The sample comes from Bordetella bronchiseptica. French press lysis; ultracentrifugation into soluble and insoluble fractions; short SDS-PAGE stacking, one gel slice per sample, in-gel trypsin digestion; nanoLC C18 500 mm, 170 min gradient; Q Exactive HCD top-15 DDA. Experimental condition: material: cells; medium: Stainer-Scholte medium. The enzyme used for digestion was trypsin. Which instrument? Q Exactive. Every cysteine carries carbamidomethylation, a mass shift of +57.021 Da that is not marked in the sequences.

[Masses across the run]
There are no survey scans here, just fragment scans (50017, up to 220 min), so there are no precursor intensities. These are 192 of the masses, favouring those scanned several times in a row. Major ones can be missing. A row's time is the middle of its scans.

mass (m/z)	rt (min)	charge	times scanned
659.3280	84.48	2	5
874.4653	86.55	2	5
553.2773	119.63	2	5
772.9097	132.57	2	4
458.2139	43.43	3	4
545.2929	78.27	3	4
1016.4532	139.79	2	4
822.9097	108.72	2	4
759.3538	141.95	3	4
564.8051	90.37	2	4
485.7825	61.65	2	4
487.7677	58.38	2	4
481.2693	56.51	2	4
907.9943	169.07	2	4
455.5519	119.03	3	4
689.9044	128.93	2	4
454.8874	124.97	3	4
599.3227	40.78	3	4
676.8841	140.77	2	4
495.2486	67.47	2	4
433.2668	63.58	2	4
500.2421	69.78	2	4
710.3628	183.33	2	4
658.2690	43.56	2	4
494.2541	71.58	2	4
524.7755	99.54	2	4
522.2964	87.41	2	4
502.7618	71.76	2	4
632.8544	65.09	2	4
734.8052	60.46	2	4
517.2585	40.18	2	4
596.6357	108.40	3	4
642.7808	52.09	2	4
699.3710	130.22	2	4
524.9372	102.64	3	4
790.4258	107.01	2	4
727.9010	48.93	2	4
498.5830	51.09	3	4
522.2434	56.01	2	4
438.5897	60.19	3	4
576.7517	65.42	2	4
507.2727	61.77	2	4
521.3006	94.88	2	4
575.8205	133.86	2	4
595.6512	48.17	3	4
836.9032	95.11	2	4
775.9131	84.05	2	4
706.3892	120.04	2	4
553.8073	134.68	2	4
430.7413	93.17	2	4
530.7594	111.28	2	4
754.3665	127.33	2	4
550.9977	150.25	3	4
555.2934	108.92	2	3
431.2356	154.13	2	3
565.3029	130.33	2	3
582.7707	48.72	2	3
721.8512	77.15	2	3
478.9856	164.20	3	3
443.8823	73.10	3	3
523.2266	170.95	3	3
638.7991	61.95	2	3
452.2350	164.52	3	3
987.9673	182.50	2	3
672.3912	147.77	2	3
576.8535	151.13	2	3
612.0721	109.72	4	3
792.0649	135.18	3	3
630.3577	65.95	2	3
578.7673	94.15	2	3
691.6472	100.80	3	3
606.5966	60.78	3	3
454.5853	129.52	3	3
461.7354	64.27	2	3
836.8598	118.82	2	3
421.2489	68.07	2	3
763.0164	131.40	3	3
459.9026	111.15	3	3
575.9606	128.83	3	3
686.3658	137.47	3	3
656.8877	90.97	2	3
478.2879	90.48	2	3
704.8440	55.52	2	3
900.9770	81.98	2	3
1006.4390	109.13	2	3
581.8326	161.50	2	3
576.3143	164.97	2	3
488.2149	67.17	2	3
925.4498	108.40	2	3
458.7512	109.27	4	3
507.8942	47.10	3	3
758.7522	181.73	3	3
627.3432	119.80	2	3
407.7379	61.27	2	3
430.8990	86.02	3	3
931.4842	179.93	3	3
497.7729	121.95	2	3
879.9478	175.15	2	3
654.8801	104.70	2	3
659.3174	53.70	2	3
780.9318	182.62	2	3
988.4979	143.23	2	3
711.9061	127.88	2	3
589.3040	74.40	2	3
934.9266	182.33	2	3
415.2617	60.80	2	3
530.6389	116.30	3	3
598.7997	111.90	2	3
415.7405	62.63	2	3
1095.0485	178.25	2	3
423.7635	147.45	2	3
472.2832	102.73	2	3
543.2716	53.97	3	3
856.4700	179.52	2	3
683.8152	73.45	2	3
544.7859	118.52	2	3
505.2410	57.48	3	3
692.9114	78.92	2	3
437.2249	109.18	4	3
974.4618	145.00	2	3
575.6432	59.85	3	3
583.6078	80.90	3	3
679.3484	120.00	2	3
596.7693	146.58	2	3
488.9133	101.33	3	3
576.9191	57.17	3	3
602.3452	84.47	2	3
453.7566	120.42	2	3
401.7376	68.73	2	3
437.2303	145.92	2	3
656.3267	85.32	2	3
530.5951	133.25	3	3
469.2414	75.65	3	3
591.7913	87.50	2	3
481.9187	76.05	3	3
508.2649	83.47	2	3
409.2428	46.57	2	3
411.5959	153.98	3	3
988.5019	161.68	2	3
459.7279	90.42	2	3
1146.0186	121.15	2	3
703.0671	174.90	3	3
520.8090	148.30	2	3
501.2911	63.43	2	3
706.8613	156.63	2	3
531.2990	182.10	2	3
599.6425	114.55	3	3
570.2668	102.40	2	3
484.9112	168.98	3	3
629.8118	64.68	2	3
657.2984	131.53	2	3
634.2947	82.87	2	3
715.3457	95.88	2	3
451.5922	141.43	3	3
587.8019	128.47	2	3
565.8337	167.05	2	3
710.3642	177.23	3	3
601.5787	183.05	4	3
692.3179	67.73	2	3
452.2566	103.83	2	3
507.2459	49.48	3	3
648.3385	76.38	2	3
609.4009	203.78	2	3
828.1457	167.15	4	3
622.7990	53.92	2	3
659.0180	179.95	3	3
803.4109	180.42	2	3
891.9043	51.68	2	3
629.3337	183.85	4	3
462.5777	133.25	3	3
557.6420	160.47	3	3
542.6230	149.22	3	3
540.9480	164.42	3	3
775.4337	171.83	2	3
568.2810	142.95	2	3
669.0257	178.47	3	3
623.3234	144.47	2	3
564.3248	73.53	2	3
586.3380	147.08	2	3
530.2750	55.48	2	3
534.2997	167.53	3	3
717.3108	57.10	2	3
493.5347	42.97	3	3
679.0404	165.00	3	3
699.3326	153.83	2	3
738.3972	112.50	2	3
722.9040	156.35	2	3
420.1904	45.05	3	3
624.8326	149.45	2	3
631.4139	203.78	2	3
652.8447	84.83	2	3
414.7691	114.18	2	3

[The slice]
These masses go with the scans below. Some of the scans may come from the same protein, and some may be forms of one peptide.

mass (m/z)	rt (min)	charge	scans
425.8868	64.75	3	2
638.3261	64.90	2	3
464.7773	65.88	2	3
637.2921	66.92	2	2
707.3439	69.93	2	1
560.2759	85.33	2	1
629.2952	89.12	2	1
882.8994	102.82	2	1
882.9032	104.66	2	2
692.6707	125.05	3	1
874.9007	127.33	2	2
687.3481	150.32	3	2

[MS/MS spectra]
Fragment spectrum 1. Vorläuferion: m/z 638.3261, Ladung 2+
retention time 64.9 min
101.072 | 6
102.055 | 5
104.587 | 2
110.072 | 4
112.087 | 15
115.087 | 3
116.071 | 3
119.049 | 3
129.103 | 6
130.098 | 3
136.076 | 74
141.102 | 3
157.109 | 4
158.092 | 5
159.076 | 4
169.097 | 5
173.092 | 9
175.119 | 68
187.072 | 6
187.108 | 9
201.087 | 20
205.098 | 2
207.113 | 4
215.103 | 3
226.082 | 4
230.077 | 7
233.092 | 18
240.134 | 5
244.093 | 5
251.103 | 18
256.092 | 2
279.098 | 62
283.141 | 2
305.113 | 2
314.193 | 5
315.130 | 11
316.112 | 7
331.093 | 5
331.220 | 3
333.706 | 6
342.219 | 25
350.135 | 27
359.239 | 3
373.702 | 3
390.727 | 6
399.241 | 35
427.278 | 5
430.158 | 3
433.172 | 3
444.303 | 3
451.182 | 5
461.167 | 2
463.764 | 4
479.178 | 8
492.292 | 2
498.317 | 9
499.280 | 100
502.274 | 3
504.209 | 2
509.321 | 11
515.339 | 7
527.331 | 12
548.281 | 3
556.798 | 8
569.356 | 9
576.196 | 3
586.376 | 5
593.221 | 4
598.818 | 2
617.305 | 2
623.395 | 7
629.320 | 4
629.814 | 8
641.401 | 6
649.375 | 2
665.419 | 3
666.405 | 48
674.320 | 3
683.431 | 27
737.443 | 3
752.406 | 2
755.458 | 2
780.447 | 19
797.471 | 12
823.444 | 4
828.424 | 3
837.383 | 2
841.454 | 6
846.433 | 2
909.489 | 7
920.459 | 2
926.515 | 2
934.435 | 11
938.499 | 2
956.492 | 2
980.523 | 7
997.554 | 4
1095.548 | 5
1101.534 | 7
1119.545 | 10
Possible peptides:
* YDAENPAALRR - secure, 99%
From: Periplasmic solute-binding protein (smoM, A0A0H3LLC8)
Fragment ions: y1 +R = 175.119, y2 +R = 331.220, y3 +L = 444.303, y4 +A = 515.339, y5 +A = 586.376, y6 +P = 683.431, y6++ = 342.219, y7 +N = 797.471, y7++ = 399.241, y8 +E = 926.515, y8++ = 463.764, y9 +A = 997.554, y9++ = 499.280, y10++ +D = 556.798, b2 +YD = 279.098, b3 +A = 350.135, b4 +E = 479.178, b5 +N = 593.221, b10 = 1101.534, y1-H2O = 157.109, y1-NH3 = 158.092, y2-NH3 = 314.193, y3-NH3 = 427.278, y4-NH3 = 498.317, y5-NH3 = 569.356, y6-NH3 = 666.405, y6-NH3++ = 333.706, y7-NH3 = 780.447, y7-NH3++ = 390.727, y8-NH3 = 909.489, y9-NH3 = 980.523, y10-NH3 = 1095.548, y10-NH3++ = 548.281, b4-H2O = 461.167, b5-NH3 = 576.196, a2 = 251.103, a4 = 451.182, parent-H2O++ = 629.320, parent-NH3++ = 629.814, internal PA-CO = 141.102, internal DA-CO = 159.076, internal PA = 169.097, internal AE-CO = 173.092, internal DA = 187.072, internal AE = 201.087, internal EN-H2O = 226.082, internal PAA = 240.134, internal EN = 244.093, internal NPA = 283.141, internal AEN = 315.130, internal DAE = 316.112, internal DAEN = 430.158, internal PAALR = 509.321, Imm-E = 102.055, Imm-R-NH3 = 112.087, Imm-Y = 136.076

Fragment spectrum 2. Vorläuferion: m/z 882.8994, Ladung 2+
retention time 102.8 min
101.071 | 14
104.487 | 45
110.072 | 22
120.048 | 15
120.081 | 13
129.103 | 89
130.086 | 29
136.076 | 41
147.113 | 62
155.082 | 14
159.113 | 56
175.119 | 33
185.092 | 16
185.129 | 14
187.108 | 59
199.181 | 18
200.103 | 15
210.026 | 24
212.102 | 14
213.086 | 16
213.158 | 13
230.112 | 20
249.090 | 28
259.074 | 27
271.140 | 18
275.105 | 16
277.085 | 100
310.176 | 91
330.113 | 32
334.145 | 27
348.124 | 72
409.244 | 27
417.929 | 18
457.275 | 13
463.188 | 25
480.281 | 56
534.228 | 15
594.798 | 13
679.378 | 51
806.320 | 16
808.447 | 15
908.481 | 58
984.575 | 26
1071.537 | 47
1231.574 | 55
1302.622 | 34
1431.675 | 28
Possible peptides:
* SVM(+15.99)EACYTQAQAVYK - secure, 99%
From: Periplasmic solute-binding protein (smoM, A0A0H3LLC8)
Fragment ions: y1 +K = 147.113, y2 +Y = 310.176, y3 +V = 409.244, y4 +A = 480.281, y6 +AQ = 679.378, y8 +TQ = 908.481, y9 +Y = 1071.537, y10 +C = 1231.574, y11 +A = 1302.622, y12 +E = 1431.675, b2 +SV = 187.108, b3 +M(+15.99) = 334.145, b4 +E = 463.188, b5 +A = 534.228, y1-H2O = 129.103, y1-NH3 = 130.086, a2 = 159.113, internal QA = 200.103, internal TQ-H2O = 212.102, internal TQ = 230.112, internal M(+15.99)E-CO = 249.090, internal M(+15.99)E-H2O = 259.074, internal AQA = 271.140, internal M(+15.99)E = 277.085, internal M(+15.99)EA-H2O = 330.113, internal M(+15.99)EA = 348.124, Imm-Q = 101.071, Imm-Y = 136.076

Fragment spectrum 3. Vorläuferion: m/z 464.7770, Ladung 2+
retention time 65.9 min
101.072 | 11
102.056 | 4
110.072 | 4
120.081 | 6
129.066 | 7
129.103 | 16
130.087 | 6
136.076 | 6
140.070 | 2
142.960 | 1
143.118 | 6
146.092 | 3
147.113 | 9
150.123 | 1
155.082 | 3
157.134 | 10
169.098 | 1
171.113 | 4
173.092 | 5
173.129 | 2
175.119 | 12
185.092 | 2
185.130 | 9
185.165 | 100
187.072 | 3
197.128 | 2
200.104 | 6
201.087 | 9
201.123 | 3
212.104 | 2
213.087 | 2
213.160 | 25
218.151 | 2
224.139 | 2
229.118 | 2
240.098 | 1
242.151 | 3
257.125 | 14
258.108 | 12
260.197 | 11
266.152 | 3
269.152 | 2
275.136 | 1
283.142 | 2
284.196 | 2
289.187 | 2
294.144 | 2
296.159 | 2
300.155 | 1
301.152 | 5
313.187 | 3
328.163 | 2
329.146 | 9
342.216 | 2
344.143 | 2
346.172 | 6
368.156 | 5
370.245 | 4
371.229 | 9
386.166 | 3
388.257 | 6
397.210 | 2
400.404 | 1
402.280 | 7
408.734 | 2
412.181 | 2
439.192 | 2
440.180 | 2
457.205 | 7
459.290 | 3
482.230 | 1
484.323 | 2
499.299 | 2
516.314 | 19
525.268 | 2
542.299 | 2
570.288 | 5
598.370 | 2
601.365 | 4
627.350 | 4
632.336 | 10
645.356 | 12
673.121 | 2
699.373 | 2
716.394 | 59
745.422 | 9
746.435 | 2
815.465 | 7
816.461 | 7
Possible peptides:
* LVAEGAQLK - secure, 99%
From: Periplasmic solute-binding protein (smoM, A0A0H3LLC8)
Fragment ions: y1 +K = 147.113, y2 +L = 260.197, y3 +Q = 388.257, y4 +A = 459.290, y5 +G = 516.314, y6 +E = 645.356, y7 +A = 716.394, y8 +V = 815.465, b2 +LV = 213.160, b3 +A = 284.196, y1-H2O = 129.103, y1-NH3 = 130.087, y3-H2O = 370.245, y3-NH3 = 371.229, y6-H2O = 627.350, y7-NH3 = 699.373, a2 = 185.165, internal GA = 129.066, internal VA-CO = 143.118, internal VA = 171.113, internal AE-CO = 173.092, internal EG = 187.072, internal AQ = 200.104, internal AE = 201.087, internal AEG-H2O = 240.098, internal QL = 242.151, internal GAQ = 257.125, internal AEG = 258.108, internal VAE = 300.155, internal AQL = 313.187, internal AEGA = 329.146, internal EGAQ = 386.166, Imm-Q = 101.072, Imm-E = 102.056

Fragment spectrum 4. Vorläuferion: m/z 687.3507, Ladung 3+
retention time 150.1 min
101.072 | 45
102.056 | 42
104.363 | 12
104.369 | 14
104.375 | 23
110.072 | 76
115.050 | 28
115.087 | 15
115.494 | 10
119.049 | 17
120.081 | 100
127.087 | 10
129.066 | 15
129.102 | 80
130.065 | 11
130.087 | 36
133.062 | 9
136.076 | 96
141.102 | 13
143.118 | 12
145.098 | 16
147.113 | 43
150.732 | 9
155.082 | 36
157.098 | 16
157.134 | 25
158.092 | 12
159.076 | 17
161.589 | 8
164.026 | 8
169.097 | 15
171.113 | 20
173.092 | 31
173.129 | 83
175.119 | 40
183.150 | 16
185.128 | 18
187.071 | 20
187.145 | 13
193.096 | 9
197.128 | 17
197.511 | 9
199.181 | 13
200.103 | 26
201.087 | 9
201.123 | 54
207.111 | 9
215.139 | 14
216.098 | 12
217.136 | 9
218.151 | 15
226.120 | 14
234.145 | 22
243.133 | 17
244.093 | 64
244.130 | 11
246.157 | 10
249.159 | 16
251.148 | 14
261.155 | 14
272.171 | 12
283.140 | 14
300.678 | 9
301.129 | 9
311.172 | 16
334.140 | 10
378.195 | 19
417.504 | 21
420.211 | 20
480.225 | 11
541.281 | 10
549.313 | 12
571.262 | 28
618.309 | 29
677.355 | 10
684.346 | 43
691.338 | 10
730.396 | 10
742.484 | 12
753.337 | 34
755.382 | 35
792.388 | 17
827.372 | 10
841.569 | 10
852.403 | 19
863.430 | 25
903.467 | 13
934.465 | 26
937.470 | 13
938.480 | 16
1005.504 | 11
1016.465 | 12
Possible peptides:
* HYQAALAQATAAATNDMIAK - probable, 90%
From: Periplasmic solute-binding protein (smoM, A0A0H3LLC8)
Fragment ions: y1 +K = 147.113, y2 +A = 218.151, y6 = 691.338, y7 +T = 792.388, y8 +A = 863.430, y9 +A = 934.465, y10 +A = 1005.504, b2 +HY = 301.129, b5 +QAA = 571.262, b6 +L = 684.346, b7 +A = 755.382, b7++ = 378.195, y1-H2O = 129.102, y1-NH3 = 130.087, y2-NH3 = 201.123, internal ATA-H2O = 226.120, internal ATA = 244.130, Imm-Q = 101.072, Imm-H = 110.072, Imm-Y = 136.076
Probably mixed in: GGELYVFADADSK (2+, m/z 686.33): b2 = 115.050, y2 = 234.145, b3 = 244.093, y4 = 420.211, y7 = 753.337, y8 = 852.403

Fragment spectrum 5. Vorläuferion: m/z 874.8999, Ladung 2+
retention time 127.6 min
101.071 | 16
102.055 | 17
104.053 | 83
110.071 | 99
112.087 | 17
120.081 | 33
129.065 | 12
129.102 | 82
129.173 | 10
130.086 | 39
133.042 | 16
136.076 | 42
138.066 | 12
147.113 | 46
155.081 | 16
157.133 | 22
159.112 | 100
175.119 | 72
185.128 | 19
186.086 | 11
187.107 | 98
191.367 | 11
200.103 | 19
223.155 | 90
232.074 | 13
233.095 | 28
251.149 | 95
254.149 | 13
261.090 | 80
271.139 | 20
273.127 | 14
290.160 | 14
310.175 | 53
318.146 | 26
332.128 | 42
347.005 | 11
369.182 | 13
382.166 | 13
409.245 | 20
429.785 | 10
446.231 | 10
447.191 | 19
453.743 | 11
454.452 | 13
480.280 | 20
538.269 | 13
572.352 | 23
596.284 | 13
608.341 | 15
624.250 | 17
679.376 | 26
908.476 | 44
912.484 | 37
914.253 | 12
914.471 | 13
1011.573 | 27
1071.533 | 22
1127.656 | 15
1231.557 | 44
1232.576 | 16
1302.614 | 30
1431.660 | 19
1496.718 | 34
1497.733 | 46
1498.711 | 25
Against scan 2, this peptide measures about 16.00 Da lighter. The peaks in common include that scan's y3, y4, y6, y8, y9, y10, y11 and y12. Shifted by that mass: scan 2's b3 to 318.146, b4 to 447.191.
Possible peptides:
* SVMEACYTQAQAVYK - secure, 99%
From: Periplasmic solute-binding protein (smoM, A0A0H3LLC8)
Fragment ions: y1 +K = 147.113, y2 +Y = 310.175, y3 +V = 409.245, y4 +A = 480.280, y5 +Q = 608.341, y6 +A = 679.376, y8 +TQ = 908.476, y9 +Y = 1071.533, y10 +C = 1231.557, y11 +A = 1302.614, y12 +E = 1431.660, b2 +SV = 187.107, b3 +M = 318.146, b4 +E = 447.191, y1-H2O = 129.102, y1-NH3 = 130.086, y8-NH3++ = 446.231, a2 = 159.112, internal AQA = 271.139, internal MEA = 332.128, Imm-Q = 101.071, Imm-E = 102.055, Imm-M = 104.053, Imm-C(cam) = 133.042, Imm-Y = 136.076

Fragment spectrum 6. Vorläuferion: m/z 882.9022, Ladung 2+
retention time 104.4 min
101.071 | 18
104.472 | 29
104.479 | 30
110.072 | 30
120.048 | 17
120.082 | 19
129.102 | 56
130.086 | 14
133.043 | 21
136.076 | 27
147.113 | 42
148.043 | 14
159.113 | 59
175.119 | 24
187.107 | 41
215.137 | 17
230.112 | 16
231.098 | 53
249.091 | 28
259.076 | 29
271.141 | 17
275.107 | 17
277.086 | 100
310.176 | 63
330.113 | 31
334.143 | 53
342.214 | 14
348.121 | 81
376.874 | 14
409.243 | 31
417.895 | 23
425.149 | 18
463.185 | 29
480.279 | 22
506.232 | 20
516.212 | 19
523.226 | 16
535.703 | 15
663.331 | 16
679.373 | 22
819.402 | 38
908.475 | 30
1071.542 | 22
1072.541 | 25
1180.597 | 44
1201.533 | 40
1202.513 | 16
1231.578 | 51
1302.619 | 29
Same precursor as scan 2, but 2 min later. Shared peaks include that scan's y2, y3, y4, y6, y8, y9, y10 and y11.
Possible peptides:
* SVM(+15.99)EACYTQAQAVYK - secure, 99%
From: Periplasmic solute-binding protein (smoM, A0A0H3LLC8)
Fragment ions: y1 +K = 147.113, y2 +Y = 310.176, y3 +V = 409.243, y4 +A = 480.279, y6 +AQ = 679.373, y8 +TQ = 908.475, y9 +Y = 1071.542, y10 +C = 1231.578, y11 +A = 1302.619, b2 +SV = 187.107, b3 +M(+15.99) = 334.143, b4 +E = 463.185, y1-H2O = 129.102, y1-NH3 = 130.086, b5-H2O = 516.212, a2 = 159.113, internal AQA = 271.141, internal M(+15.99)EA-H2O = 330.113, internal M(+15.99)EA = 348.121, internal CYT = 425.149, Imm-Q = 101.071, Imm-C(cam) = 133.043, Imm-Y = 136.076, y9 13C = 1072.541

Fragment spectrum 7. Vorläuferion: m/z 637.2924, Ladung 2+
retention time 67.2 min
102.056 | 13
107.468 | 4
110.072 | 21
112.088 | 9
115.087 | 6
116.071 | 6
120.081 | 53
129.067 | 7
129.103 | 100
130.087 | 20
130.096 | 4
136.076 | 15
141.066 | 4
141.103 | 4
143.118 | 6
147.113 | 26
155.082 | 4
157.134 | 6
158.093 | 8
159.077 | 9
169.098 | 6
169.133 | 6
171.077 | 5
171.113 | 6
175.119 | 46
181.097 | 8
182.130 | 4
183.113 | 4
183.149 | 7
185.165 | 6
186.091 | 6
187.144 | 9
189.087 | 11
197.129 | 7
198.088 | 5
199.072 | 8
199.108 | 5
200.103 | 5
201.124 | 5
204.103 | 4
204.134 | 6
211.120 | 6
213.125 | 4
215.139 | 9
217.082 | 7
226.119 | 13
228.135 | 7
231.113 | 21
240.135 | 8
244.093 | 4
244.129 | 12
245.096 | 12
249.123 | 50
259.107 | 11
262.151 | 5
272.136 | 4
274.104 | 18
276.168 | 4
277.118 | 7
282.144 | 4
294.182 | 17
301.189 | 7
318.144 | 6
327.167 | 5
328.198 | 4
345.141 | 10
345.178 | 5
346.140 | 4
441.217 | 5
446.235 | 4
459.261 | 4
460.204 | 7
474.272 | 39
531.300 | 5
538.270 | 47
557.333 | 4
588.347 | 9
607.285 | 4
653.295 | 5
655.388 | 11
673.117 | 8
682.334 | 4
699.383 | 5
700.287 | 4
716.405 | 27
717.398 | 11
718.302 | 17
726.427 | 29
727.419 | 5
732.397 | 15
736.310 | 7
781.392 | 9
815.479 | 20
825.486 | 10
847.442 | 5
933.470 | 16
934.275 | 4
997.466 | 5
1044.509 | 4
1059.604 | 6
Possible peptides:
* EFSEKDPM(+15.99)FK - secure, 99%
From: Periplasmic solute-binding protein (smoM, A0A0H3LLC8)
Fragment ions: y1 +K = 147.113, y2 +F = 294.182, y3 +M(+15.99) = 441.217, y4 +P = 538.270, y5 +D = 653.295, y6 +K = 781.392, y8 +SE = 997.466, b2 +EF = 277.118, b6 = 736.310, y1-H2O = 129.103, y1-NH3 = 130.087, y2-H2O = 276.168, y4-CH4SO = 474.272, y5-H2O++ = 318.144, y6-CH4SO = 717.398, y8-CH4SO = 933.470, b2-H2O = 259.107, b3-H2O = 346.140, b6-H2O = 718.302, a1 = 102.056, a2 = 249.123, internal SEK-H2O = 327.167, internal SEK = 345.178, internal SEKD = 460.204, Imm-F = 120.081

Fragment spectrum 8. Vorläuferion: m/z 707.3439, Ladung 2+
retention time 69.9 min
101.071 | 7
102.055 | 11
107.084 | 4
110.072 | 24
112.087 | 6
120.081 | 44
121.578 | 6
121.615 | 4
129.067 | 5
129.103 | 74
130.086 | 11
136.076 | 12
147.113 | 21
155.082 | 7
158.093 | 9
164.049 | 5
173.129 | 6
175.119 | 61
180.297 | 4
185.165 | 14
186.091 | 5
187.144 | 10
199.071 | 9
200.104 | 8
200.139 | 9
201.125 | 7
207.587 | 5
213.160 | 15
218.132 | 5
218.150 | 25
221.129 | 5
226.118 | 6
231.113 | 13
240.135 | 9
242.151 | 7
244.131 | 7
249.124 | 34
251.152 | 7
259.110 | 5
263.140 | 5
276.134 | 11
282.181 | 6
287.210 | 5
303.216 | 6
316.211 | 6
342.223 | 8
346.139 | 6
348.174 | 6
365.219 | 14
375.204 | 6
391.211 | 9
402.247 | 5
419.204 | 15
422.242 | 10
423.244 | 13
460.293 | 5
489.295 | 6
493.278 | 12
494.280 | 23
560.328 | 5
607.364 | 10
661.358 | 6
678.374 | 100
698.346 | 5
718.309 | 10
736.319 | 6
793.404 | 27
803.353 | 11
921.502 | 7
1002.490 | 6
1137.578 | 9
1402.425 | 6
Compared with scan 7, the neutral mass is about 140.10 Da heavier. Shared peaks include that scan's b6. Moved by the same mass: scan 7's y4 to 678.374 (y5 here), y5 to 793.404 (y6 here), y6 to 921.502 (y7 here), y8 to 1137.578 (y9 here).
Possible peptides:
* EFSEKDPMFKR - secure, 99%
From: Periplasmic solute-binding protein (smoM, A0A0H3LLC8)
Fragment ions: y1 +R = 175.119, y2 +K = 303.216, y5 +PMF = 678.374, y6 +D = 793.404, y7 +K = 921.502, y9 +SE = 1137.578, b6 = 736.319, y1-NH3 = 158.093, y5-NH3 = 661.358, b2-H2O = 259.110, b3-H2O = 346.139, b6-H2O = 718.309, a1 = 102.055, a2 = 249.124, parent-H2O++ = 698.346, Imm-R-NH3 = 112.087, Imm-F = 120.081

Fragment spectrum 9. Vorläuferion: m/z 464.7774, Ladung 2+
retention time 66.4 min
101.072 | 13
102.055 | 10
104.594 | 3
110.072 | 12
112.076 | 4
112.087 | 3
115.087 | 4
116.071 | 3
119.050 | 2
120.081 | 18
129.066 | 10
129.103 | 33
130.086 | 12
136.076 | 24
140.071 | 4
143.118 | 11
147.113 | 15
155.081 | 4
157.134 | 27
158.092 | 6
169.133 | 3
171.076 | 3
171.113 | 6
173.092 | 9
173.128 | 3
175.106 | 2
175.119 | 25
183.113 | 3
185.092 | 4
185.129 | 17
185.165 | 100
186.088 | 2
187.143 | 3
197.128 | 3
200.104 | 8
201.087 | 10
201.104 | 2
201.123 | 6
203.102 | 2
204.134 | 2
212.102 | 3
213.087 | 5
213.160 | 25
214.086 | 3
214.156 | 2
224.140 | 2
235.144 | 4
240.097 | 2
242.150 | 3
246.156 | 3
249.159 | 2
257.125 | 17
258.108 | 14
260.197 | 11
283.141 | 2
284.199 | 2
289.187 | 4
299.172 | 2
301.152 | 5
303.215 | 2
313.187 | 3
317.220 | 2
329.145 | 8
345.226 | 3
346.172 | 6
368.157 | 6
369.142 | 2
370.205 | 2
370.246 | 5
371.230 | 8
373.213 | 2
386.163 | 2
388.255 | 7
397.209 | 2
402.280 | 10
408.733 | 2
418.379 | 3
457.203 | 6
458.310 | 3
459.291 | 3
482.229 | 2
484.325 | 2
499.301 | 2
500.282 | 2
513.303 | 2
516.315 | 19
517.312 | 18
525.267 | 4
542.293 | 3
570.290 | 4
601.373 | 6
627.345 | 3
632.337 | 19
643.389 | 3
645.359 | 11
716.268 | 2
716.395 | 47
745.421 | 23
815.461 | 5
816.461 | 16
Same precursor as scan 3. Shared peaks include scan 3's y1, y2, y3, y4, y5, y6, y7 and y8.
Possible peptides:
* LVAEGAQLK - secure, 99%
From: Periplasmic solute-binding protein (smoM, A0A0H3LLC8)
Fragment ions: y1 +K = 147.113, y2 +L = 260.197, y3 +Q = 388.255, y4 +A = 459.291, y5 +G = 516.315, y6 +E = 645.359, y7 +A = 716.395, y8 +V = 815.461, b2 +LV = 213.160, b3 +A = 284.199, y1-H2O = 129.103, y1-NH3 = 130.086, y3-H2O = 370.246, y3-NH3 = 371.230, y6-H2O = 627.345, a2 = 185.165, internal AEG-H2O = 240.097, internal GAQ = 257.125, internal AEG = 258.108, internal AQL = 313.187, internal AEGA = 329.145, Imm-Q = 101.072, Imm-E = 102.055

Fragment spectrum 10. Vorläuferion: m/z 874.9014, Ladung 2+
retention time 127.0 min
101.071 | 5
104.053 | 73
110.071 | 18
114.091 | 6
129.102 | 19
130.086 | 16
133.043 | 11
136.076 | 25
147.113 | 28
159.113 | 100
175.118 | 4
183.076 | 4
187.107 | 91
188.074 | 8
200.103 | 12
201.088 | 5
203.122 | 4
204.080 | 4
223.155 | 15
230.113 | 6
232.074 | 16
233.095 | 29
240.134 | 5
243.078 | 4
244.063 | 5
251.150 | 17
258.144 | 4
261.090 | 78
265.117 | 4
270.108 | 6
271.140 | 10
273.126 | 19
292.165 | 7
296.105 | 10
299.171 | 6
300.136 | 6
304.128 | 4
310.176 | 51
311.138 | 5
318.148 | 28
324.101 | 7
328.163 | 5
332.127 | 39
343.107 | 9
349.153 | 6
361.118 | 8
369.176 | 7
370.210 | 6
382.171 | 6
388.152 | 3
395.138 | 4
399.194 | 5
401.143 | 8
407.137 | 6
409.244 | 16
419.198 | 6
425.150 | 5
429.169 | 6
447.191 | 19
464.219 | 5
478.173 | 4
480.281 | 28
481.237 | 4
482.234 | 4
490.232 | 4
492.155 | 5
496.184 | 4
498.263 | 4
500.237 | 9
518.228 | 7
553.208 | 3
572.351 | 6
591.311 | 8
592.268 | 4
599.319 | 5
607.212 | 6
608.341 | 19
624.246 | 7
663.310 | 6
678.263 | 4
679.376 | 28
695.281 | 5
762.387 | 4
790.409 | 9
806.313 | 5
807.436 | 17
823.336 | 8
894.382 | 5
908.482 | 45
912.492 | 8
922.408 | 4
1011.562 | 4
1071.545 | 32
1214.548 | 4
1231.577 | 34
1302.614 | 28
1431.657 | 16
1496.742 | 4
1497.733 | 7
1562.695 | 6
The same precursor as scan 5. Recurring here: scan 5's y4, y5, y6, y8, y9, y10, y11 and y12.
Possible peptides:
* SVMEACYTQAQAVYK - secure, 99%
From: Periplasmic solute-binding protein (smoM, A0A0H3LLC8)
Fragment ions: y1 +K = 147.113, y2 +Y = 310.176, y3 +V = 409.244, y4 +A = 480.281, y5 +Q = 608.341, y6 +A = 679.376, y7 +Q = 807.436, y8 +T = 908.482, y9 +Y = 1071.545, y10 +C = 1231.577, y11 +A = 1302.614, y12 +E = 1431.657, y13 +M = 1562.695, b2 +SV = 187.107, b3 +M = 318.148, b4 +E = 447.191, b5 +A = 518.228, b6 +C = 678.263, y1-H2O = 129.102, y1-NH3 = 130.086, y2-H2O = 292.165, y5-NH3 = 591.311, y7-NH3 = 790.409, y10-NH3 = 1214.548, b3-H2O = 300.136, a2 = 159.113, a4 = 419.198, a5 = 490.232, internal EA-H2O = 183.076, internal QA = 200.103, internal EA = 201.088, internal AC-CO = 204.080, internal TQ = 230.113, internal AC = 232.074, internal ME-CO = 233.095, internal ME-H2O = 243.078, internal ME = 261.090, internal YT = 265.117, internal AQA = 271.140, internal CY-CO = 296.105, internal QAV = 299.171, internal CY = 324.101, internal QAQ = 328.163, internal MEA = 332.127, internal EAC-H2O = 343.107, internal EAC = 361.118, internal AQAV = 370.210, internal ACY = 395.138, internal CYT-H2O = 407.137, internal CYT = 425.150, internal MEAC = 492.155, internal ACYT = 496.184, internal CYTQ = 553.208, Imm-Q = 101.071, Imm-M = 104.053, Imm-C(cam) = 133.043, Imm-Y = 136.076

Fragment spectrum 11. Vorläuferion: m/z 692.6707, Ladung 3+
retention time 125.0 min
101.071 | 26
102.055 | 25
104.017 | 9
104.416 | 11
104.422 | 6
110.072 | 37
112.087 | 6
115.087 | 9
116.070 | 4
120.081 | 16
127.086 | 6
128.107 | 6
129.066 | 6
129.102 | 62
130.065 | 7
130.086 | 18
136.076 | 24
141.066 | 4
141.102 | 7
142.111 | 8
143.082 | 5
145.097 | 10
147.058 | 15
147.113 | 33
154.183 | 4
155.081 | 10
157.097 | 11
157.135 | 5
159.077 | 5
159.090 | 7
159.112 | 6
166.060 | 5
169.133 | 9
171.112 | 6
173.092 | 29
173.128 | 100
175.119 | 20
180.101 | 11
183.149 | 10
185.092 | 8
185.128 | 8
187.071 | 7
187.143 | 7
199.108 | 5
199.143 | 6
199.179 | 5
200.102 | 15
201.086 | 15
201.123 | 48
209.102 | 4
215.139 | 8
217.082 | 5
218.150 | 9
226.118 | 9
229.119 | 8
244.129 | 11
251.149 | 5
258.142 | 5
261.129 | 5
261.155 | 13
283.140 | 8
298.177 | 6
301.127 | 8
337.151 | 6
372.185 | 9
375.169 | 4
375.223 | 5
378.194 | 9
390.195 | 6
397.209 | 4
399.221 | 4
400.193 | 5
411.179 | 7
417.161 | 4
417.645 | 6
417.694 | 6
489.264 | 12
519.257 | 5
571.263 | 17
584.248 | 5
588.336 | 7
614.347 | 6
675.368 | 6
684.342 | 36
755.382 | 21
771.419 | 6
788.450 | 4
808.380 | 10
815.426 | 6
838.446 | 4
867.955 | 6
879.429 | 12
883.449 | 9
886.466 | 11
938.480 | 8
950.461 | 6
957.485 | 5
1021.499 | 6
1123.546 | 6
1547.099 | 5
Compared with scan 4, the neutral mass is about 15.96 Da heavier. The peaks in common include that scan's b2, b5, b6, b7, b7++, y1 and y2.
Possible peptides:
* HYQAALAQATAAATNDM(+15.99)IAK - probable, 90%
From: Periplasmic solute-binding protein (smoM, A0A0H3LLC8)
Fragment ions: y1 +K = 147.113, y2 +A = 218.150, y7 = 808.380, y8 +A = 879.429, y9 +A = 950.461, y10 +A = 1021.499, b2 +HY = 301.127, b5 +QAA = 571.263, b6 +L = 684.342, b7 +A = 755.382, b7++ = 378.194, b8 +Q = 883.449, y1-H2O = 129.102, y1-NH3 = 130.086, y2-NH3 = 201.123, y9-CH4SO = 886.466, y17-H2O++ = 815.426, b3-H2O = 411.179, b10-H2O++ = 519.257, internal ATA-H2O = 226.118, internal ATA = 244.129, internal AQAT = 372.185, Imm-Q = 101.071, Imm-H = 110.072, Imm-Y = 136.076

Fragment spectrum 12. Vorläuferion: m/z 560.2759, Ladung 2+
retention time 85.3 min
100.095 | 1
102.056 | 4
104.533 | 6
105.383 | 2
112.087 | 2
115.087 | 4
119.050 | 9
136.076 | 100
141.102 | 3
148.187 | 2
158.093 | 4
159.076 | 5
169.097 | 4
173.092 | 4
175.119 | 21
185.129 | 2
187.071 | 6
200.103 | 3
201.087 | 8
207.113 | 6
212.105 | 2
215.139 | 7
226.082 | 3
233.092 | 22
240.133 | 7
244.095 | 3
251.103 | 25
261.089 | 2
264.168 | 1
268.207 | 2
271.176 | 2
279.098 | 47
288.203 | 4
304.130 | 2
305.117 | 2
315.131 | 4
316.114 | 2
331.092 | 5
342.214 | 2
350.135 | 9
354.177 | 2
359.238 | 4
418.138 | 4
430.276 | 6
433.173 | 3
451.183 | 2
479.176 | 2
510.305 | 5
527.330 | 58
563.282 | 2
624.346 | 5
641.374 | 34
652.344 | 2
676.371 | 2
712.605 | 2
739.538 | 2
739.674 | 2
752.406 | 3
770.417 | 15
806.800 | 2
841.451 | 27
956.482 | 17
Compared with scan 1, this peptide measures about 156.10 Da lighter. The peaks in common include scan 1's b2, b3, b4 and y1. Moved by the same mass, divided by the ion's charge: that scan's y3 to 288.203 (y2 here), y4 to 359.238 (y3 here), y5 to 430.276 (y4 here), y6 to 527.330 (y5 here), y6++ to 264.168 (y5++ here).
Possible peptides:
* YDAENPAALR - secure, 99%
From: Periplasmic solute-binding protein (smoM, A0A0H3LLC8)
Fragment ions: y1 +R = 175.119, y2 +L = 288.203, y3 +A = 359.238, y4 +A = 430.276, y5 +P = 527.330, y5++ = 264.168, y6 +N = 641.374, y7 +E = 770.417, y8 +A = 841.451, y9 +D = 956.482, b2 +YD = 279.098, b3 +A = 350.135, b4 +E = 479.176, y1-NH3 = 158.093, y2-NH3 = 271.176, y3-NH3 = 342.214, y5-NH3 = 510.305, y6-NH3 = 624.346, y7-H2O = 752.406, b2-H2O = 261.089, a2 = 251.103, a4 = 451.183, internal PA-CO = 141.102, internal DA-CO = 159.076, internal PA = 169.097, internal AE-CO = 173.092, internal AL = 185.129, internal DA = 187.071, internal AE = 201.087, internal NP = 212.105, internal EN-H2O = 226.082, internal PAA = 240.133, internal EN = 244.095, internal AEN = 315.131, internal DAE = 316.114, internal NPAA = 354.177, Imm-E = 102.056, Imm-R-NH3 = 112.087, Imm-Y = 136.076

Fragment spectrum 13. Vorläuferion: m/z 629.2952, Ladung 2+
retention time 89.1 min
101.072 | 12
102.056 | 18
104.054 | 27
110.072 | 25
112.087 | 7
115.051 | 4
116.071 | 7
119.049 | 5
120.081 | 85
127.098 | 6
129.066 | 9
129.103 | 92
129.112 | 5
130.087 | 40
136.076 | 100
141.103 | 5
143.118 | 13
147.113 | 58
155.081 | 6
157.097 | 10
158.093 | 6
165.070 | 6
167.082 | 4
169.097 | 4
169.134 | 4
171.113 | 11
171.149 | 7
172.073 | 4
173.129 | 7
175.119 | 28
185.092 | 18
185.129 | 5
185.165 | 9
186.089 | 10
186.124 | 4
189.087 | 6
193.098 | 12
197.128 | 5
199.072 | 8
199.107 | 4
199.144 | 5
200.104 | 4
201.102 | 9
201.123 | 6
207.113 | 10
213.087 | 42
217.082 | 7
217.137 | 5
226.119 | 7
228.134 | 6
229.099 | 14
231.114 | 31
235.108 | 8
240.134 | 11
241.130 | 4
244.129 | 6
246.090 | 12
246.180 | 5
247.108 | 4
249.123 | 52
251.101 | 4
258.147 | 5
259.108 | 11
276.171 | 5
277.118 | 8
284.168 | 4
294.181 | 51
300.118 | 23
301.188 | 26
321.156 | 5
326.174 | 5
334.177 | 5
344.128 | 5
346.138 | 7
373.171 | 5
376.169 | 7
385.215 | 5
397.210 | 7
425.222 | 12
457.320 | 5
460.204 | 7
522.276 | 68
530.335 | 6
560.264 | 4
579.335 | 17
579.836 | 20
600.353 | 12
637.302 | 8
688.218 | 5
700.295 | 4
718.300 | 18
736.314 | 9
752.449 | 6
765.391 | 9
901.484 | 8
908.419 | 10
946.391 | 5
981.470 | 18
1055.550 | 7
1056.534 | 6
Compared with scan 7, this peptide measures about 15.99 Da lighter. The peaks in common include that scan's b2, b6, y1 and y2. Moved by the same mass: scan 7's y3 to 425.222, y4 to 522.276, y5 to 637.302, y6 to 765.391, y8 to 981.470.
Possible peptides:
* EFSEKDPMFK - secure, 99%
From: Periplasmic solute-binding protein (smoM, A0A0H3LLC8)
Fragment ions: y1 +K = 147.113, y2 +F = 294.181, y3 +M = 425.222, y4 +P = 522.276, y5 +D = 637.302, y6 +K = 765.391, y8 +SE = 981.470, b2 +EF = 277.118, b6 = 736.314, y1-H2O = 129.103, y1-NH3 = 130.087, y2-H2O = 276.171, b2-H2O = 259.108, b3-H2O = 346.138, b6-H2O = 718.300, b8-H2O = 946.391, a1 = 102.056, a2 = 249.123, internal DPM = 344.128, internal EKD = 373.171, internal PMF = 376.169, internal SEKD = 460.204, Imm-M = 104.054, Imm-F = 120.081

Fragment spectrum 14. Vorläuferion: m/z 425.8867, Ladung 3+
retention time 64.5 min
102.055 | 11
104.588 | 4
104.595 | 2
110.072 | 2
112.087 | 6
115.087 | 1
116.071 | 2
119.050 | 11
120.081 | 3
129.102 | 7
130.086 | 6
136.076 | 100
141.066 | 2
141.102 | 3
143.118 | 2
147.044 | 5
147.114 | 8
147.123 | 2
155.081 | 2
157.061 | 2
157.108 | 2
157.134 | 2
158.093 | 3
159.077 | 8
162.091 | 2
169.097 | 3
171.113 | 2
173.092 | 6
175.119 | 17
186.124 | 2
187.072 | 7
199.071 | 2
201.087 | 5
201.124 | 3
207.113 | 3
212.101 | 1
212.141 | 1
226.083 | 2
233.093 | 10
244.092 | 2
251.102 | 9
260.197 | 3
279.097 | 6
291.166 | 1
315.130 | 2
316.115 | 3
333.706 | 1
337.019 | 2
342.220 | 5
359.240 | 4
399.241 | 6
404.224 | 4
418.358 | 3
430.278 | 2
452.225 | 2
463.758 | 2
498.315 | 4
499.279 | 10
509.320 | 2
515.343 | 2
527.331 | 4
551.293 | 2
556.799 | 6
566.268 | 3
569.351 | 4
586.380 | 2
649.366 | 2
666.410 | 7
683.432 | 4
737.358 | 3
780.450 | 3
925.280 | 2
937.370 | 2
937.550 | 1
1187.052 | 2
Same neutral mass as scan 1, at another charge and at about the same time. The peaks in common include scan 1's y4, y5, y6, y6++, y7++, y8++, y9++ and y10++.
Possible peptides:
* YDAENPAALRR - secure, 99%
From: Periplasmic solute-binding protein (smoM, A0A0H3LLC8)
Fragment ions: y1 +R = 175.119, y4 +ALR = 515.343, y5 +A = 586.380, y6 +P = 683.432, y6++ = 342.220, y7++ +N = 399.241, y8++ +E = 463.758, y9++ +A = 499.279, y10++ +D = 556.799, b2 +YD = 279.097, y1-H2O = 157.108, y1-NH3 = 158.093, y4-NH3 = 498.315, y5-NH3 = 569.351, y6-NH3 = 666.410, y6-NH3++ = 333.706, y7-NH3 = 780.450, a2 = 251.102, internal PA-CO = 141.102, internal DA-CO = 159.077, internal PA = 169.097, internal AE-CO = 173.092, internal DA = 187.072, internal AE = 201.087, internal EN-H2O = 226.083, internal EN = 244.092, internal AEN = 315.130, internal DAE = 316.115, internal PAALR = 509.320, Imm-E = 102.055, Imm-R-NH3 = 112.087, Imm-Y = 136.076

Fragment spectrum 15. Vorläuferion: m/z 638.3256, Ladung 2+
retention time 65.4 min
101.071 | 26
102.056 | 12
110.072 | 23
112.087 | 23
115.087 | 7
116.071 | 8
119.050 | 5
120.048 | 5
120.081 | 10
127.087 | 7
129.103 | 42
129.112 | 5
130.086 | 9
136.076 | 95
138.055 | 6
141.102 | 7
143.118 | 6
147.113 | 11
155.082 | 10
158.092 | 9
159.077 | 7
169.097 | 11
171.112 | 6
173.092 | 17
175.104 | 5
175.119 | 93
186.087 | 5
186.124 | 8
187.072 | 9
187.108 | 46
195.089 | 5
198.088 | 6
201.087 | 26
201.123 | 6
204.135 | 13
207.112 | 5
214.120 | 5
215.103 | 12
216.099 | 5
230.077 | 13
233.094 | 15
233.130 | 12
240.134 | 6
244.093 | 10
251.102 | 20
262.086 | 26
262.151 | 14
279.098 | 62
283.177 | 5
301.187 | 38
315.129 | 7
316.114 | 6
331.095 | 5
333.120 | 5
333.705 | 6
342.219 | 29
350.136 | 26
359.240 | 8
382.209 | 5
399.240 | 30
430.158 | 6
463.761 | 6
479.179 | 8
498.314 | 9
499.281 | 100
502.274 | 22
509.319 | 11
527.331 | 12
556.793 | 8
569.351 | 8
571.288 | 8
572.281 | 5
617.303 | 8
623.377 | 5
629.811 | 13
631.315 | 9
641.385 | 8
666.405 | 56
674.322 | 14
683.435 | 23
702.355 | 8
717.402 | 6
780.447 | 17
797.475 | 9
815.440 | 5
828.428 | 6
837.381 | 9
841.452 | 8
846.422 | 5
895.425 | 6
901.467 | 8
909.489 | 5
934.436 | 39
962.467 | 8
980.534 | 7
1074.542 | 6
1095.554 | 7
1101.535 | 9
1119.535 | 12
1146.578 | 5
The same precursor as scan 1. Recurring here: scan 1's y1, y6, y6++, y7, y7++, y8++, y9++ and y10++.
Possible peptides:
* YDAENPAALRR - secure, 99%
From: Periplasmic solute-binding protein (smoM, A0A0H3LLC8)
Fragment ions: y1 +R = 175.119, y6 = 683.435, y6++ = 342.219, y7 +N = 797.475, y7++ = 399.240, y8++ +E = 463.761, y9++ +A = 499.281, y10++ +D = 556.793, b2 +YD = 279.098, b3 +A = 350.136, b4 +E = 479.179, b10 = 1101.535, y1-NH3 = 158.092, y4-NH3 = 498.314, y5-NH3 = 569.351, y6-NH3 = 666.405, y6-NH3++ = 333.705, y7-NH3 = 780.447, y8-NH3 = 909.489, y9-NH3 = 980.534, y10-NH3 = 1095.554, a2 = 251.102, parent-NH3++ = 629.811, internal PA-CO = 141.102, internal DA-CO = 159.077, internal PA = 169.097, internal AE-CO = 173.092, internal DA = 187.072, internal AE = 201.087, internal EN-CO = 216.099, internal PAA = 240.134, internal EN = 244.093, internal AEN = 315.129, internal DAE = 316.114, internal DAEN = 430.158, internal PAALR = 509.319, Imm-E = 102.056, Imm-R-NH3 = 112.087, Imm-R = 129.112, Imm-Y = 136.076

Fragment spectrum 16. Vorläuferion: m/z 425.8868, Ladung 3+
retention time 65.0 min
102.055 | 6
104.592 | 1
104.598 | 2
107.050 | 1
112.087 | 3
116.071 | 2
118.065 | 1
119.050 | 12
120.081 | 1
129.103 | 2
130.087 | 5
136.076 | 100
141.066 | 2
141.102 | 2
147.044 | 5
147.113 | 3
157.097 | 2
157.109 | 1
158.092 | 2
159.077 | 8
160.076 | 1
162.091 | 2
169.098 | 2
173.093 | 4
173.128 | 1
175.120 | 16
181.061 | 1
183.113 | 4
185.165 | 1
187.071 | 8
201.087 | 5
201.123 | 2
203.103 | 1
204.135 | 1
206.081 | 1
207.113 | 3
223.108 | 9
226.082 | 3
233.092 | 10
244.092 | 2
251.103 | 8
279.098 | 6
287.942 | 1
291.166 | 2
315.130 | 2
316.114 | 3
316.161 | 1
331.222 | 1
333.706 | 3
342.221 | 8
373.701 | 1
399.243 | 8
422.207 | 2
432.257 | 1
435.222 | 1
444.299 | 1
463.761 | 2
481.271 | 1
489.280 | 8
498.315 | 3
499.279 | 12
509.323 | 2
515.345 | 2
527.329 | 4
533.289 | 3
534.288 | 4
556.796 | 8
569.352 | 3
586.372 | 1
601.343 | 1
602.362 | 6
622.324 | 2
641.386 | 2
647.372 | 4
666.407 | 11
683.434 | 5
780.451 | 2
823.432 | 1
The same precursor as scan 14. Shared peaks include that scan's y1, y4, y6, y6++, y7++, y8++, y9++ and y10++.
Possible peptides:
* YDAENPAALRR - secure, 99%
From: Periplasmic solute-binding protein (smoM, A0A0H3LLC8)
Fragment ions: y1 +R = 175.120, y2 +R = 331.222, y4 +AL = 515.345, y6 +PA = 683.434, y6++ = 342.221, y7++ +N = 399.243, y8++ +E = 463.761, y9++ +A = 499.279, y10++ +D = 556.796, b2 +YD = 279.098, y1-H2O = 157.109, y1-NH3 = 158.092, y4-NH3 = 498.315, y5-NH3 = 569.352, y6-NH3 = 666.407, y6-NH3++ = 333.706, y7-NH3 = 780.451, a2 = 251.103, internal PA-CO = 141.102, internal DA-CO = 159.077, internal PA = 169.098, internal AE-CO = 173.093, internal DA = 187.071, internal AE = 201.087, internal EN-H2O = 226.082, internal EN = 244.092, internal AEN = 315.130, internal DAE = 316.114, internal PAALR = 509.323, Imm-E = 102.055, Imm-R-NH3 = 112.087, Imm-Y = 136.076

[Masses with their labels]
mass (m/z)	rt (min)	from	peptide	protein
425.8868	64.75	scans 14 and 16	YDAENPAALRR	smoM
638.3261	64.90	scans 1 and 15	YDAENPAALRR	smoM
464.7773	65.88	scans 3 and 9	LVAEGAQLK	smoM
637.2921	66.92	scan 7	EFSEKDPM(+15.99)FK	smoM
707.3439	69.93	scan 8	EFSEKDPMFKR	smoM
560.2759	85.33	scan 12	YDAENPAALR	smoM
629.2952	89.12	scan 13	EFSEKDPMFK	smoM
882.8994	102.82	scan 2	SVM(+15.99)EACYTQAQAVYK	smoM
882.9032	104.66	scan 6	SVM(+15.99)EACYTQAQAVYK	smoM
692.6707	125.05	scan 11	HYQAALAQATAAATNDM(+15.99)IAK	smoM
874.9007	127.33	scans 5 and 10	SVMEACYTQAQAVYK	smoM
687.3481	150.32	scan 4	HYQAALAQATAAATNDMIAK	smoM

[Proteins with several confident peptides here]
- Scans 1, 2, 3, 4, 5, 6, 7, 8, 9, 10, 11, 12, 13, 14, 15 and 16: 7 peptides of Periplasmic solute-binding protein (smoM, A0A0H3LLC8). These scans cover residues 261-300 and 305-330 of its 364 residues.